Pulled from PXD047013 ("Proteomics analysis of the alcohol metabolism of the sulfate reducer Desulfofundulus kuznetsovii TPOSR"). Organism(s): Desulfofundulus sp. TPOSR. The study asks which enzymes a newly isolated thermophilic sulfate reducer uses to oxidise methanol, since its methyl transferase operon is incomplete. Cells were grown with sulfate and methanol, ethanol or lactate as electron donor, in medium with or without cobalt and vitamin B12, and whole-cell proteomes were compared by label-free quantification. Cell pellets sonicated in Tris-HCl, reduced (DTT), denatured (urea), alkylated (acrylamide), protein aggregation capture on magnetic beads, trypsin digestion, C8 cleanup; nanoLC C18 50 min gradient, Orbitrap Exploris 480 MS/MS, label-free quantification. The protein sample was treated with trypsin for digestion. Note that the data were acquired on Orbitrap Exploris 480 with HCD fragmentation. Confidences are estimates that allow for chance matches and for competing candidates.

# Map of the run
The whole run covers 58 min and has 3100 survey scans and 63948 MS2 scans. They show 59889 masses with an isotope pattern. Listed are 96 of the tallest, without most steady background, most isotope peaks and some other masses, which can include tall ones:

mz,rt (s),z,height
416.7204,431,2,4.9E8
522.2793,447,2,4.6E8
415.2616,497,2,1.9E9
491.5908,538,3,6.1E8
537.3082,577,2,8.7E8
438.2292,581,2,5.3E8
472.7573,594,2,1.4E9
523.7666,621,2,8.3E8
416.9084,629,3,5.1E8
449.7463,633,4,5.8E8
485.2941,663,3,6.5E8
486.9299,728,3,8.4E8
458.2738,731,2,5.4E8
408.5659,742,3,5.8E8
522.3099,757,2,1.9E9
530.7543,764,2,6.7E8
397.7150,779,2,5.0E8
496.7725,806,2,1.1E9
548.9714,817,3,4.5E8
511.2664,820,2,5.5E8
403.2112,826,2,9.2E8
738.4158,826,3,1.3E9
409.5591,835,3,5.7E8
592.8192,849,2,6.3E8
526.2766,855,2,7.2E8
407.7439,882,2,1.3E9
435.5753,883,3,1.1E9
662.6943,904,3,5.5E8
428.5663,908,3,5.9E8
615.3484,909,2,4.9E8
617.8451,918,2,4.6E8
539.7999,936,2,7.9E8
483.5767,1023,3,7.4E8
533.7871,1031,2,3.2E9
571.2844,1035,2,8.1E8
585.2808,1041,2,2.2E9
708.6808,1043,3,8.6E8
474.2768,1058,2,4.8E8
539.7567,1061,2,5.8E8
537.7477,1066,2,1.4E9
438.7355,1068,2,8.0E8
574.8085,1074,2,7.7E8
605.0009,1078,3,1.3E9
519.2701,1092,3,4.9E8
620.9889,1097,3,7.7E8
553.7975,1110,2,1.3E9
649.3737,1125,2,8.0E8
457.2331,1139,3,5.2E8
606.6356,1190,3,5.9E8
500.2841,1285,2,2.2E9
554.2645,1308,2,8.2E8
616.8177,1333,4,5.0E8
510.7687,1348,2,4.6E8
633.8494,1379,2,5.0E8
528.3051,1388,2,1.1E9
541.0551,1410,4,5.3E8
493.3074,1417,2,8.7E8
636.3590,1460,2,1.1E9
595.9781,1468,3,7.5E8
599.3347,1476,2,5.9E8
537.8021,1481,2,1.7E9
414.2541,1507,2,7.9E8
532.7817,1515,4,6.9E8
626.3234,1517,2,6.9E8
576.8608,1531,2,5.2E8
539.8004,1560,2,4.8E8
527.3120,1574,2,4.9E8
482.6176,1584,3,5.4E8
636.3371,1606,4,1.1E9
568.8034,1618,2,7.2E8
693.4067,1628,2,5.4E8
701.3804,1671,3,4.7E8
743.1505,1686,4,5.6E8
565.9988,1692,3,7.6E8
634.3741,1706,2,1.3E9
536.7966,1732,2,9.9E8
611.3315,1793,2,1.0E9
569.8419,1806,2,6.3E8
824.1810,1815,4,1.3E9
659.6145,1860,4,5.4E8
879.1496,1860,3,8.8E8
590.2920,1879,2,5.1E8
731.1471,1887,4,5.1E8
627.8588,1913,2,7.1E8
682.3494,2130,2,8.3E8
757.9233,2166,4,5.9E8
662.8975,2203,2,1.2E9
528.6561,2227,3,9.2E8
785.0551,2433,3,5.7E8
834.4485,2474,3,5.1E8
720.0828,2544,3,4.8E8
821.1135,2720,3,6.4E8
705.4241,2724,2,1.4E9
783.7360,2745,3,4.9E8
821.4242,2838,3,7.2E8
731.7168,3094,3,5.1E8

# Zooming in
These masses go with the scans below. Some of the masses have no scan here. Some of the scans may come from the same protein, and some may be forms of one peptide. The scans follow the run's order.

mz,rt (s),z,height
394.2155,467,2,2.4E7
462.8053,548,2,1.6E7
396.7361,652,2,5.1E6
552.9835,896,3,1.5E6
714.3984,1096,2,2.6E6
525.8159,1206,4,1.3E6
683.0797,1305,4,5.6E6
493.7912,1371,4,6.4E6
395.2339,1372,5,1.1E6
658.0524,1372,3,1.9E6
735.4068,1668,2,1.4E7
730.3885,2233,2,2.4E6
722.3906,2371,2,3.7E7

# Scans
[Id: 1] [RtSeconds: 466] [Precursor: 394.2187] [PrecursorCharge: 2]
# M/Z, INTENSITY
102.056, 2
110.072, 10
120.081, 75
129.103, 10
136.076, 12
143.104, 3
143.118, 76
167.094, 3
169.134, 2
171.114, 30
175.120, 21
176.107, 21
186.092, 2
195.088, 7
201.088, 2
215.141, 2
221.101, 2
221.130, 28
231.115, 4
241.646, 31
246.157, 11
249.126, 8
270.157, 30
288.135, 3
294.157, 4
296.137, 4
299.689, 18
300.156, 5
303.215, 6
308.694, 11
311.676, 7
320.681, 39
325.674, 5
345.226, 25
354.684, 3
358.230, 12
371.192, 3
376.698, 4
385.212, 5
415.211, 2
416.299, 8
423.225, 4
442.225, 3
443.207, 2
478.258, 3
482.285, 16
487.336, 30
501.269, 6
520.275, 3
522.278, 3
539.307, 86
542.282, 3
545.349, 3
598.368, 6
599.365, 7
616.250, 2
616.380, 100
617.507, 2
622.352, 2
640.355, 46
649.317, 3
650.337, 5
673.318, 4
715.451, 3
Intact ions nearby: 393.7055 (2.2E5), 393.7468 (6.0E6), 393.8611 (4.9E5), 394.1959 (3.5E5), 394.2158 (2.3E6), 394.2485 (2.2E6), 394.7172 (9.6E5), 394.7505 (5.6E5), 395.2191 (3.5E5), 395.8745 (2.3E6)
Peak assignments: Imm-H (110.072), Imm-F (120.081), internal VA-CO (143.118), internal GH-CO (167.094), internal VA (171.114), y1 (175.120), internal GH (195.088), a2 (221.130), b2-H2O (231.115), y4(2+) (241.646), y2 (246.157), b2 (249.126), y5(2+) (270.157), b3-H2O (288.135), internal GHV (294.157), internal TGH (296.137), y6-H2O(2+) (311.676), y6(2+) (320.681), y3 (345.226), parent-H2O(2+) (385.212), a4 (415.211), b4 (443.207), y4 (482.285), y5-NH3 (522.278), y5 (539.307), y6 (640.355)
Leading candidate: FTGHVAR
Probability correct: 0.90
From: Biotin-lipoyl like (SAMN02745219_02167, A0A1M6I130, Desulfofundulus thermosubterraneus)

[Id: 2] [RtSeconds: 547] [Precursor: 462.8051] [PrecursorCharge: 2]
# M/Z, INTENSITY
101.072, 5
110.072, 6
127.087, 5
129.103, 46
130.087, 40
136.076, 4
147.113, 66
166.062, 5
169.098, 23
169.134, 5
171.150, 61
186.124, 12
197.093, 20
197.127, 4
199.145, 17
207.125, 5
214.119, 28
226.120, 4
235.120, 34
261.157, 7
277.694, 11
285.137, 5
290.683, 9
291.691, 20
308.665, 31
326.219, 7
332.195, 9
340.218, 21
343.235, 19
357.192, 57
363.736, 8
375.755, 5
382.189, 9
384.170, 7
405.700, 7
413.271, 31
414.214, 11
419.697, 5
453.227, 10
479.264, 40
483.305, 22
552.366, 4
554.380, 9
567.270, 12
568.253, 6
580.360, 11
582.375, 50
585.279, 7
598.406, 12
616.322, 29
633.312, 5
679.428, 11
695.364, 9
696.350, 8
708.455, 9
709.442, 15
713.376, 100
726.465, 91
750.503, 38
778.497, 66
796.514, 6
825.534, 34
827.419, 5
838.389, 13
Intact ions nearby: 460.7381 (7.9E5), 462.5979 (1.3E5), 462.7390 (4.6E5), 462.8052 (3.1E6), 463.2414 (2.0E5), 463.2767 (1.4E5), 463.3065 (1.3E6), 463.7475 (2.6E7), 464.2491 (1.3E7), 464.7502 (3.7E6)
Peak assignments: Imm-Q (101.072), y1-H2O (129.103), y1-NH3 (130.087), y1 (147.113), internal VP-CO (169.134), a2 (171.150), internal VP (197.127), b2 (199.145), b5(2+) (291.691), b6(2+) (340.218), y3 (343.235), y6(2+) (363.736), y7(2+) (413.271), b4 (483.305), a5 (554.380), b5 (582.375), y5 (598.406), b6 (679.428), y6-NH3 (709.442), y6 (726.465), a7 (750.503), b7 (778.497), y7 (825.534)
Leading candidate: VVQRVPVK
Probability correct: 0.95
From: Biotin-lipoyl like (SAMN02745219_02167, A0A1M6I130, Desulfofundulus thermosubterraneus)

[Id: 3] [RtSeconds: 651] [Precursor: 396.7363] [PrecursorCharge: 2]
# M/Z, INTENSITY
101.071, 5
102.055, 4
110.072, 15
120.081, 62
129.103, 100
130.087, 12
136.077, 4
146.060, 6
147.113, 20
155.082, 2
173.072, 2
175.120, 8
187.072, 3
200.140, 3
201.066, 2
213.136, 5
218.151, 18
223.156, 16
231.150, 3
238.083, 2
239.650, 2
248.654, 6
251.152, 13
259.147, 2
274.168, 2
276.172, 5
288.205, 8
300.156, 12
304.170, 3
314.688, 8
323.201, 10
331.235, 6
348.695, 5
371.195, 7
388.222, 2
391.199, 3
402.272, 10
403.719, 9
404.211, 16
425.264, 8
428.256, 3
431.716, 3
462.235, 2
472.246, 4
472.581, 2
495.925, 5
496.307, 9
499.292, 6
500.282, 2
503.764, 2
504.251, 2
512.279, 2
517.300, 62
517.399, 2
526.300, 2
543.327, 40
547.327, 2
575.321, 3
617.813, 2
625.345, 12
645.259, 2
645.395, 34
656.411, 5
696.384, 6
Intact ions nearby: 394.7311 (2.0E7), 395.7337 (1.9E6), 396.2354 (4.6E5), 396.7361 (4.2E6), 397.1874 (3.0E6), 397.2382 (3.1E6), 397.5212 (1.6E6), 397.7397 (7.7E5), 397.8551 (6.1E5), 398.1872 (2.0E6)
Peak assignments: Imm-F (120.081), y1-H2O (129.103), y1-NH3 (130.087), y1 (147.113), internal DA (187.072), y2-H2O (200.140), y2 (218.151), b2-NH3 (259.147), b2 (276.172), internal DAL (300.156), y6-NH3(2+) (314.688), y6(2+) (323.201), y3 (331.235), internal DALA (371.195), parent-NH3(2+) (388.222), b3 (391.199), y4 (402.272), b4 (462.235), y5-H2O (499.292), y5 (517.300), a5 (547.327), b5 (575.321), y6 (645.395)
Leading candidate: FKDALAK
Probability correct: 0.99
From: Branched-chain amino acid transport system substrate-binding protein (SAMN02745219_00112, A0A1M6ADM6, Desulfofundulus thermosubterraneus)

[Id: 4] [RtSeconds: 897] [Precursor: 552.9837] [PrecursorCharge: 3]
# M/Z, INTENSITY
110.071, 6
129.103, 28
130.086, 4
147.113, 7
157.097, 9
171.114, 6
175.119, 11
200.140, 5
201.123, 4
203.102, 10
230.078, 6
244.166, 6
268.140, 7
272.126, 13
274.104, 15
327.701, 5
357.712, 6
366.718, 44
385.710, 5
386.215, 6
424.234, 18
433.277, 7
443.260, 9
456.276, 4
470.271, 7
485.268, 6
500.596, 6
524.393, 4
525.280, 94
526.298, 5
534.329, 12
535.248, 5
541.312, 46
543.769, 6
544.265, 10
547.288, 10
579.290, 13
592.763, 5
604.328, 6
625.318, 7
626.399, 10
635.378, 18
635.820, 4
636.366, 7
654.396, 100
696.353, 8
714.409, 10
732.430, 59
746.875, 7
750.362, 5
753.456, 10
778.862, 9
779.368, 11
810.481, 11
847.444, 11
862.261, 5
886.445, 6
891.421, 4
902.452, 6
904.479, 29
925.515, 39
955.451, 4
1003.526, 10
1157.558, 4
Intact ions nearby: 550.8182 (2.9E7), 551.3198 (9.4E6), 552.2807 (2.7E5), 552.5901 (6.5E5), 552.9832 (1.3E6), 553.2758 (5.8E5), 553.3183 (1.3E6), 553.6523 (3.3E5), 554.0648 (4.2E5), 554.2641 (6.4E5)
Peak assignments: y1-H2O (129.103), y1-NH3 (130.086), y1 (147.113), internal VG (157.097), internal VA (171.114), internal TT (203.102), internal VGD (272.126), b6(2+) (327.701), y7-H2O(2+) (357.712), y7(2+) (366.718), y8(2+) (424.234), y4 (433.277), b4 (470.271), y5 (534.329), b5 (541.312), b12-NH3(2+) (604.328), a6 (626.399), y6 (635.378), b6 (654.396), y7-H2O (714.409), y7 (732.430), b7 (753.456), b8 (810.481), y8 (847.444), y9 (904.479), b9 (925.515), y10 (1003.526)
Leading candidate: DRVVAIVGDPTTGKTK
Probability correct: 0.99
From: Branched-chain amino acid transport system substrate-binding protein (SAMN02745219_00112, A0A1M6ADM6, Desulfofundulus thermosubterraneus)

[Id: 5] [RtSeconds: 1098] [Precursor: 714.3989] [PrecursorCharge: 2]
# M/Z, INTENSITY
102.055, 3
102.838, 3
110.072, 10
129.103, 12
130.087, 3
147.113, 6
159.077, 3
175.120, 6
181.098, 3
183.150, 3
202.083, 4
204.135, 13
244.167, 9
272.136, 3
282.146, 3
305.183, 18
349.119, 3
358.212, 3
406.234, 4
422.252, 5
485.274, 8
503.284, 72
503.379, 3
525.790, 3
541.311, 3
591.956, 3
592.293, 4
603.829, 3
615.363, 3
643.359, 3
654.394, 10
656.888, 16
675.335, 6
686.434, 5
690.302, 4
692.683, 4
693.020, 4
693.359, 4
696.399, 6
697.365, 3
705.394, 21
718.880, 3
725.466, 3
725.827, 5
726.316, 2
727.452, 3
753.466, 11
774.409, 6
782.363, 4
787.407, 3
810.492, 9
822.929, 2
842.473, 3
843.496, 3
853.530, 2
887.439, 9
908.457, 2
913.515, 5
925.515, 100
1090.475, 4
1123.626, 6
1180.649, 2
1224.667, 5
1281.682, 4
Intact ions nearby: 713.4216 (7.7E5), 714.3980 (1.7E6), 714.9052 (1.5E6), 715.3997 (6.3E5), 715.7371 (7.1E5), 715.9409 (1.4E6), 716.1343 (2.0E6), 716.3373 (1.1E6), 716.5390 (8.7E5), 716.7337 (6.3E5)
Compared with scan 4, the neutral mass is about 229.15 Da lighter. Recurring here: that scan's b5, b6, b7, b8, b9 and y1. Moved by the same mass: scan 4's y4 to 204.135 (y2 here), y5 to 305.183 (y3 here), y6 to 406.234 (y4 here), y7 to 503.284 (y5 here), y9 to 675.335 (y7 here).
Peak assignments: y1-H2O (129.103), y1-NH3 (130.087), y1 (147.113), internal TG (159.077), y2 (204.135), b2 (272.136), y3 (305.183), y4 (406.234), y5-H2O (485.274), y5 (503.284), b5 (541.311), b12-H2O(2+) (603.829), b6 (654.394), y13(2+) (656.888), y7 (675.335), parent-H2O(2+) (705.394), a7 (725.466), b7 (753.466), y8 (774.409), b8 (810.492), b9 (925.515), b11 (1123.626), b12 (1224.667), b13 (1281.682)
Leading candidate: DRVVAIVGDPTTGK
Probability correct: 0.99
From: Branched-chain amino acid transport system substrate-binding protein (SAMN02745219_00112, A0A1M6ADM6, Desulfofundulus thermosubterraneus)

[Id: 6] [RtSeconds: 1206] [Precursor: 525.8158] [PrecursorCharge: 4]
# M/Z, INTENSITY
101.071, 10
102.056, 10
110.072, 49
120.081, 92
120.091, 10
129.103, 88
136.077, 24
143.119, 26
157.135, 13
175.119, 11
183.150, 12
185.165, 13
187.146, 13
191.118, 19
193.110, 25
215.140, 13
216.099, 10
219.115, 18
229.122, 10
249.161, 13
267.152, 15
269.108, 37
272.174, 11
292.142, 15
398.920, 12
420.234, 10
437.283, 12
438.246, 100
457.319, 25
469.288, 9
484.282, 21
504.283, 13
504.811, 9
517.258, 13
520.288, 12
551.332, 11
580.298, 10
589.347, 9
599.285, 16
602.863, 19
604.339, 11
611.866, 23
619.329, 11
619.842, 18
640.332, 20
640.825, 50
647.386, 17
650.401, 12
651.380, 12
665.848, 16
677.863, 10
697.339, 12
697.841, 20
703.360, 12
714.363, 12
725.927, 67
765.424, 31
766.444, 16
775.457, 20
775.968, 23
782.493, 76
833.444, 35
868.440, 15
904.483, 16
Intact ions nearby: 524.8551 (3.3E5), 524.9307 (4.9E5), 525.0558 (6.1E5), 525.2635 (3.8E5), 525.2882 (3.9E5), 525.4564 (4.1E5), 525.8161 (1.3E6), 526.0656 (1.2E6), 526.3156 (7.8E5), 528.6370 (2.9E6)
Peak assignments: Imm-Q (101.071), Imm-H (110.072), y1-H2O (129.103), internal PGH (292.142), y4-H2O (420.234), y4 (438.246), b13(3+) (484.282), b9(2+) (504.811), y5 (551.332), b11-H2O(2+) (602.863), y11(2+) (604.339), b11(2+) (611.866), y6 (650.401), b13(2+) (725.927), y7 (765.424), b14-H2O(2+) (766.444), b14(2+) (775.457)
Leading candidate: KVRPGQKVDITLDVLPGHK
Probability correct: 0.90
From: Biotin-lipoyl like (SAMN02745219_02167, A0A1M6I130, Desulfofundulus thermosubterraneus)

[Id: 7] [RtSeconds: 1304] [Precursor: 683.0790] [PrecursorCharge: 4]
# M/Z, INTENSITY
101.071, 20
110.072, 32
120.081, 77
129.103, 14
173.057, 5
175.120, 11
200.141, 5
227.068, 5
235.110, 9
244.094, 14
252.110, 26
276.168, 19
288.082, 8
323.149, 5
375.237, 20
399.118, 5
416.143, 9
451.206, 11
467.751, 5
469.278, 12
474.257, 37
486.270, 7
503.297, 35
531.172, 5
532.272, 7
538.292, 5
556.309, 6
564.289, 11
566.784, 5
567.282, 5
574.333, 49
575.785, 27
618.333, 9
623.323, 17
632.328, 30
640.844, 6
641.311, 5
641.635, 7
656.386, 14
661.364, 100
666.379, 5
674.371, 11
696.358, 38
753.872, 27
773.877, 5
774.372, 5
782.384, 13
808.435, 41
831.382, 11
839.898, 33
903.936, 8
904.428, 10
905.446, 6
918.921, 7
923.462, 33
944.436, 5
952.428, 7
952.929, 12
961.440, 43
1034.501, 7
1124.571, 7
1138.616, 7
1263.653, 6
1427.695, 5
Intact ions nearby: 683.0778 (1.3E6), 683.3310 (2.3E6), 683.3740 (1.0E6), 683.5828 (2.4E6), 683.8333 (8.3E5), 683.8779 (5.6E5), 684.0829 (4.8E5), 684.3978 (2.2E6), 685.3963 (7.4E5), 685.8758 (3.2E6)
Peak assignments: Imm-Q (101.071), Imm-H (110.072), Imm-F (120.081), internal DG (173.057), y1 (175.120), internal FS (235.110), internal QD (244.094), b2 (252.110), y2 (276.168), internal DGD (288.082), b3 (323.149), y3 (375.237), internal QDGD (416.143), b4 (451.206), y4-NH3 (486.270), y4 (503.297), b5 (564.289), b10-H2O(2+) (566.784), b10-H2O(2+) isotope (567.282), y5 (574.333), b10(2+) (575.785), b11-H2O(2+) (623.323), b11(2+) (632.328), y6 (661.364), b12(2+) (696.358), b13(2+) (753.872), b14-NH3(2+) (773.877), b14-NH3(2+) isotope (774.372), b14(2+) (782.384), y7 (808.435), b15-NH3(2+) (831.382), b15(2+) (839.898), b16(2+) (903.936), y8-H2O (905.446), y8 (923.462), b17-H2O(2+) (952.428), b17-NH3(2+) (952.929), b17(2+) (961.440), y9-NH3 (1034.501), b11 (1263.653)
Leading candidate: HNAQIVDKES(+27.99)IQDGDQDFSAQVTR
Probability correct: 0.65
Not ruled out: anything else [0.35]
From: Branched-chain amino acid transport system substrate-binding protein (SAMN02745219_00112, A0A1M6ADM6, Desulfofundulus thermosubterraneus), if the peptide is right

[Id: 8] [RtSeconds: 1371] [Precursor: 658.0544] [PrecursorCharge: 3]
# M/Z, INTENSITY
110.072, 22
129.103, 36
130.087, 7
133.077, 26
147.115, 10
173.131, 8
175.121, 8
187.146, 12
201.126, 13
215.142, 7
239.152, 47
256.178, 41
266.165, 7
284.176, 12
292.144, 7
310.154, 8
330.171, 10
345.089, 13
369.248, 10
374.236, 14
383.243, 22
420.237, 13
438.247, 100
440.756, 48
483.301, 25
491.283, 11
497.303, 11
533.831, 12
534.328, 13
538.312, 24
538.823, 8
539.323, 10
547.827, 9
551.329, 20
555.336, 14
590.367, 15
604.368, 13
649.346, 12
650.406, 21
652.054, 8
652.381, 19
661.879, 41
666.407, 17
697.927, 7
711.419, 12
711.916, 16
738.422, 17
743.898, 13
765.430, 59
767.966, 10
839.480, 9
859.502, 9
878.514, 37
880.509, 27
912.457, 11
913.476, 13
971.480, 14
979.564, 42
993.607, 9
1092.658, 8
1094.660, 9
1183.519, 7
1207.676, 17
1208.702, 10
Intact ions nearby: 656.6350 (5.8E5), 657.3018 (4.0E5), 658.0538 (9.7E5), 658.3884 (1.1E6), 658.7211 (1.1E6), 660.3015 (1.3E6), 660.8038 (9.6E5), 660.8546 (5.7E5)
Against scan 6, the neutral mass is about 128.09 Da lighter. Shared peaks include that scan's y4, y5, y6 and y7. Moved by the same mass, divided by the ion's charge: that scan's b9(2+) to 440.756 (b8(2+) here), b11(2+) to 547.827 (b10(2+) here), b13(2+) to 661.879 (b12(2+) here), b14(2+) to 711.419 (b13(2+) here).
Peak assignments: Imm-H (110.072), y1-H2O (129.103), y1-NH3 (130.087), y1 (147.115), internal IT-CO (187.146), internal IT (215.142), b2-NH3 (239.152), b2 (256.178), y2-H2O (266.165), y2 (284.176), internal PGH (292.144), b7-H2O(2+) (374.236), b7(2+) (383.243), y4-H2O (420.237), y4 (438.247), b8(2+) (440.756), b9(2+) (497.303), b5 (538.312), b10-H2O(2+) (538.823), b10-H2O(2+) isotope (539.323), b10(2+) (547.827), y5 (551.329), b11(2+) (604.368), y6 (650.406), parent-H2O(3+) (652.054), parent-NH3(3+) (652.381), b12(2+) (661.879), b6 (666.407), b13(2+) (711.419), b13(2+) isotope (711.916), y7 (765.430), b14(2+) (767.966), y8 (878.514), b8 (880.509), y9 (979.564), b9 (993.607), y10 (1092.658), b10 (1094.660), y11 (1207.676)
Leading candidate: VRPGQKVDITLDVLPGHK
Probability correct: 0.99
From: Biotin-lipoyl like (SAMN02745219_02167, A0A1M6I130, Desulfofundulus thermosubterraneus)

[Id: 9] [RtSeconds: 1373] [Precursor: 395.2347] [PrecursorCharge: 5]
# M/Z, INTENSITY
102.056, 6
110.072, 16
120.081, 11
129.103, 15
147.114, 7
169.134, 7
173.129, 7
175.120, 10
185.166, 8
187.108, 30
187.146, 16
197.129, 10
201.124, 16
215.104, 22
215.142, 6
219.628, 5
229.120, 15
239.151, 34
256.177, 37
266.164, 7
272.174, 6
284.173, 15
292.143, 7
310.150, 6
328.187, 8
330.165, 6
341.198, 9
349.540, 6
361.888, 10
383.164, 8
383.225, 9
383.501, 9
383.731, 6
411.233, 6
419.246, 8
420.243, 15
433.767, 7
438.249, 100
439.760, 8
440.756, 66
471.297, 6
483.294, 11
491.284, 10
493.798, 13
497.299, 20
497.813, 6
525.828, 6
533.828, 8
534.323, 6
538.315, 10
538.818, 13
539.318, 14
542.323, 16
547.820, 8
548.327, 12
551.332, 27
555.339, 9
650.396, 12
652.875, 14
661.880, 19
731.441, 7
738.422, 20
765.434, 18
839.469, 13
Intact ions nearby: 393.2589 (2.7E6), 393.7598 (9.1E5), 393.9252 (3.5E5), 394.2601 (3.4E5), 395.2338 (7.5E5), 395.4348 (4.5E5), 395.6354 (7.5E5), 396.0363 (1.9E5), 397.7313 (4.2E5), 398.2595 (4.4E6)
Same neutral mass as scan 8, at another charge and at about the same time. Shared peaks include that scan's b10(2+), b12(2+), y1, y2, y4, y5, y6 and y7.
Peak assignments: Imm-H (110.072), b2-NH3(2+) (120.081), y1-H2O (129.103), y1 (147.114), internal VD-CO (187.108), internal IT-CO (187.146), internal IT-H2O (197.129), internal DI-CO (201.124), internal VD (215.104), internal IT (215.142), y4(2+) (219.628), internal DI (229.120), b2-NH3 (239.151), b2 (256.177), y2-H2O (266.164), y2 (284.173), internal PGH (292.143), internal VDI (328.187), y3 (341.198), y7(2+) (383.225), y4 (438.249), y8(2+) (439.760), b8(2+) (440.756), b9(2+) (497.299), b5 (538.315), b10-H2O(2+) (538.818), b10-NH3(2+) (539.318), b10(2+) (547.820), y5 (551.332), y6 (650.396), b12-H2O(2+) (652.875), b12(2+) (661.880), y7 (765.434)
Leading candidate: VRPGQKVDITLDVLPGHK
Probability correct: 0.99
From: Biotin-lipoyl like (SAMN02745219_02167, A0A1M6I130, Desulfofundulus thermosubterraneus)

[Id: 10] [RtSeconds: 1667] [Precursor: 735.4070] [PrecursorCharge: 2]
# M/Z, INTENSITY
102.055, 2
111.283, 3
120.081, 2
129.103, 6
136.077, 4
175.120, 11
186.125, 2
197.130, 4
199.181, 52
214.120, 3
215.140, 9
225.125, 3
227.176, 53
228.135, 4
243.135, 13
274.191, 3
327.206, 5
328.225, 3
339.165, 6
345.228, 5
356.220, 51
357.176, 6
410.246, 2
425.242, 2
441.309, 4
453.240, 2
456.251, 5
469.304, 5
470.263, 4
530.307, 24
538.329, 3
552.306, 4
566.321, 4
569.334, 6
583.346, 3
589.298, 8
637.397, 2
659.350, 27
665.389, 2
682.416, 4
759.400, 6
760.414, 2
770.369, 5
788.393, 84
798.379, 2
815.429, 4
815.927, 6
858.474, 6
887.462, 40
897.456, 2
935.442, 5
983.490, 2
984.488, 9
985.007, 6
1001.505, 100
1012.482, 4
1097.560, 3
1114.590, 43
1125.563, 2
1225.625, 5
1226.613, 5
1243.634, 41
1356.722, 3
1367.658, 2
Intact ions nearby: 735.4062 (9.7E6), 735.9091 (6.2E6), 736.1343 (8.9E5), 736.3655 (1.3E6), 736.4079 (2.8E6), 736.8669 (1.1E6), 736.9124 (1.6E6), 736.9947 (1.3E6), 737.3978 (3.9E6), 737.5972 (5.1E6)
Peak assignments: Imm-E (102.055), y1 (175.120), internal NV-CO (186.125), a2 (199.181), internal NV (214.120), internal LE-CO (215.140), internal LE-H2O (225.125), b2 (227.176), internal IN (228.135), internal LE (243.135), y2 (274.191), internal INV (327.206), a3 (328.225), internal EIN-H2O (339.165), y3 (345.228), b3 (356.220), internal EIN (357.176), a4 (441.309), b4 (469.304), internal LEIN (470.263), y5 (530.307), b5-NH3 (566.321), b5 (583.346), y6 (659.350), b6-NH3 (665.389), b6 (682.416), y7 (788.393), y8 (887.462), y9-H2O (983.490), y9-NH3 (984.488), y9 (1001.505), y10-NH3 (1097.560), y10 (1114.590), y11-H2O (1225.625), y11-NH3 (1226.613), y11 (1243.634), y12 (1356.722)
Leading candidate: LLEINVEEGQAVR
Probability correct: 0.99
From: Biotin-lipoyl like (SAMN02745219_02167, A0A1M6I130, Desulfofundulus thermosubterraneus)

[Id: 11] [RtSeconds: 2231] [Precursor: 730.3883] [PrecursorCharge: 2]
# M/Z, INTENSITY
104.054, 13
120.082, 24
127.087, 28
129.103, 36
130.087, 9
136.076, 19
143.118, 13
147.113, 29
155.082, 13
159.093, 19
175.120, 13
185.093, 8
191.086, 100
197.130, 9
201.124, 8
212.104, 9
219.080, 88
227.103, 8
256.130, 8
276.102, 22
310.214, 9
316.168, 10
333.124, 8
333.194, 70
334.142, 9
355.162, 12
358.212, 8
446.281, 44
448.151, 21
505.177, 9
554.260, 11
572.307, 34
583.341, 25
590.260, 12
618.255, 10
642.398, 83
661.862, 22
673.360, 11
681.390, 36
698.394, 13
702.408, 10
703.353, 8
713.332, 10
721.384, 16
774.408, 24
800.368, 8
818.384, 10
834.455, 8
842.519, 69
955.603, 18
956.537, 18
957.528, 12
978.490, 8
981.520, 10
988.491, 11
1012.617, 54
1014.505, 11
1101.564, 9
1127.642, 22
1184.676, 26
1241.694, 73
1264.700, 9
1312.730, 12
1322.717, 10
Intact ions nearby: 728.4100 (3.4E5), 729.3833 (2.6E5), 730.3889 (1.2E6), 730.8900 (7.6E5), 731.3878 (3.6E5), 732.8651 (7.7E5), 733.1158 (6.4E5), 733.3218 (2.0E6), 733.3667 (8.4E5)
Peak assignments: Imm-M (104.054), y1-H2O (129.103), y1-NH3 (130.087), y1 (147.113), b2-CH4SO (155.082), Imm-W (159.093), internal SP (185.093), a2 (191.086), internal PV (197.130), internal LS (201.124), b3-CH4SO (212.104), b2 (219.080), b3 (276.102), internal PVL (310.214), y2-NH3 (316.168), b4 (333.124), y2 (333.194), y3 (446.281), b5 (448.151), b6 (505.177), b7-CH4SO (554.260), a7 (590.260), b7 (618.255), y5 (642.398), b8-H2O (713.332), parent-H2O(2+) (721.384), b9-H2O (800.368), b9 (818.384), y7 (842.519), y8 (955.603), y9 (1012.617), b11 (1014.505), y10 (1127.642), y11 (1184.676), y12 (1241.694), y13 (1312.730)
Leading candidate: M(+15.99)AGGDGLLSPVLWK
Probability correct: 0.99
From: Branched-chain amino acid transport system substrate-binding protein (SAMN02745219_00112, A0A1M6ADM6, Desulfofundulus thermosubterraneus)

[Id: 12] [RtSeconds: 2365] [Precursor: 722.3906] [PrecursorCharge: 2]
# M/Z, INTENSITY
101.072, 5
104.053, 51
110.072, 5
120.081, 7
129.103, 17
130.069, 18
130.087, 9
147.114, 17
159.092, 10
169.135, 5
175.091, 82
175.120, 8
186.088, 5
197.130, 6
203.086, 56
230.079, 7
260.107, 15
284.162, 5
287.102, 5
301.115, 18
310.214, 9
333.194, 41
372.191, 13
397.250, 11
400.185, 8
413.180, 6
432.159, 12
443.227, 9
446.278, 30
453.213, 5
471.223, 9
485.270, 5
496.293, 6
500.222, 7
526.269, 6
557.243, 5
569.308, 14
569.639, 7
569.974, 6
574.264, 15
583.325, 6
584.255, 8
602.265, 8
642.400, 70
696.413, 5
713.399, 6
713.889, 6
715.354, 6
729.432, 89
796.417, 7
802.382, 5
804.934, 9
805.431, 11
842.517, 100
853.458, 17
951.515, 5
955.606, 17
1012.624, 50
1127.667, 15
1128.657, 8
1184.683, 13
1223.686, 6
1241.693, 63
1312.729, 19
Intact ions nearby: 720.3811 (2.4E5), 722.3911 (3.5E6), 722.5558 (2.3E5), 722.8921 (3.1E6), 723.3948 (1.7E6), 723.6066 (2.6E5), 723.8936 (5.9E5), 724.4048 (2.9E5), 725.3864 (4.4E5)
Relative to scan 11, this peptide measures about 16.00 Da lighter. Shared peaks include scan 11's y3, y5, y7, y8, y9, y11, y12 and y13. Moved by the same mass: that scan's b2 to 203.086, b3 to 260.107, b5 to 432.159, b7 to 602.265, b9 to 802.382.
Peak assignments: Imm-M (104.053), y1-H2O (129.103), y1-NH3 (130.087), y1 (147.114), Imm-W (159.092), internal PV-CO (169.135), a2 (175.091), internal AGG (186.088), internal PV (197.130), b2 (203.086), internal GGD (230.079), b3 (260.107), internal SPV (284.162), internal GGDG (287.102), internal AGGD (301.115), internal PVL (310.214), y2 (333.194), internal LSPV (397.250), b5 (432.159), y3 (446.278), internal PVLW (496.293), b7-H2O (584.255), b7 (602.265), y5 (642.400), b8 (715.354), y6 (729.432), b9 (802.382), y7 (842.517), y8 (955.606), y9 (1012.624), y11 (1184.683), y12-H2O (1223.686), y12 (1241.693), y13 (1312.729)
Leading candidate: MAGGDGLLSPVLWK
Probability correct: 0.99
From: Branched-chain amino acid transport system substrate-binding protein (SAMN02745219_00112, A0A1M6ADM6, Desulfofundulus thermosubterraneus)

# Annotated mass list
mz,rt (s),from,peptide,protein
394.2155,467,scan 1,FTGHVAR,Biotin-lipoyl like (A0A1M6I130)
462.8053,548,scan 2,VVQRVPVK,Biotin-lipoyl like (A0A1M6I130)
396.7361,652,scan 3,FKDALAK,Branched-chain amino acid transport system substrate-binding protein (A0A1M6ADM6)
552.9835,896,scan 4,DRVVAIVGDPTTGKTK,Branched-chain amino acid transport system substrate-binding protein (A0A1M6ADM6)
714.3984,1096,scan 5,DRVVAIVGDPTTGK,Branched-chain amino acid transport system substrate-binding protein (A0A1M6ADM6)
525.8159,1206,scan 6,KVRPGQKVDITLDVLPGHK,Biotin-lipoyl like (A0A1M6I130)
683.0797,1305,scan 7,HNAQIVDKES(+27.99)IQDGDQDFSAQVTR (uncertain),"Branched-chain amino acid transport system substrate-binding protein (A0A1M6ADM6), if the peptide is right"
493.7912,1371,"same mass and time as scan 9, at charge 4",VRPGQKVDITLDVLPGHK,Biotin-lipoyl like (A0A1M6I130)
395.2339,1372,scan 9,VRPGQKVDITLDVLPGHK,Biotin-lipoyl like (A0A1M6I130)
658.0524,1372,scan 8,VRPGQKVDITLDVLPGHK,Biotin-lipoyl like (A0A1M6I130)
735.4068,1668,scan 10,LLEINVEEGQAVR,Biotin-lipoyl like (A0A1M6I130)
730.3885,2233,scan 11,M(+15.99)AGGDGLLSPVLWK,Branched-chain amino acid transport system substrate-binding protein (A0A1M6ADM6)
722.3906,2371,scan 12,MAGGDGLLSPVLWK,Branched-chain amino acid transport system substrate-binding protein (A0A1M6ADM6)

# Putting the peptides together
- Scans 1, 2, 6, 8, 9 and 10: 5 peptides of Biotin-lipoyl like (SAMN02745219_02167, A0A1M6I130, Desulfofundulus thermosubterraneus). These scans cover residues 55-67, 138-163 and 186-193 of its 217 residues.
- Scans 3, 4, 5, 11 and 12: 4 peptides of Branched-chain amino acid transport system substrate-binding protein (SAMN02745219_00112, A0A1M6ADM6, Desulfofundulus thermosubterraneus). These scans cover residues 111-126, 265-278 and 349-355 of its 402 residues. Scan 7 may belong here too.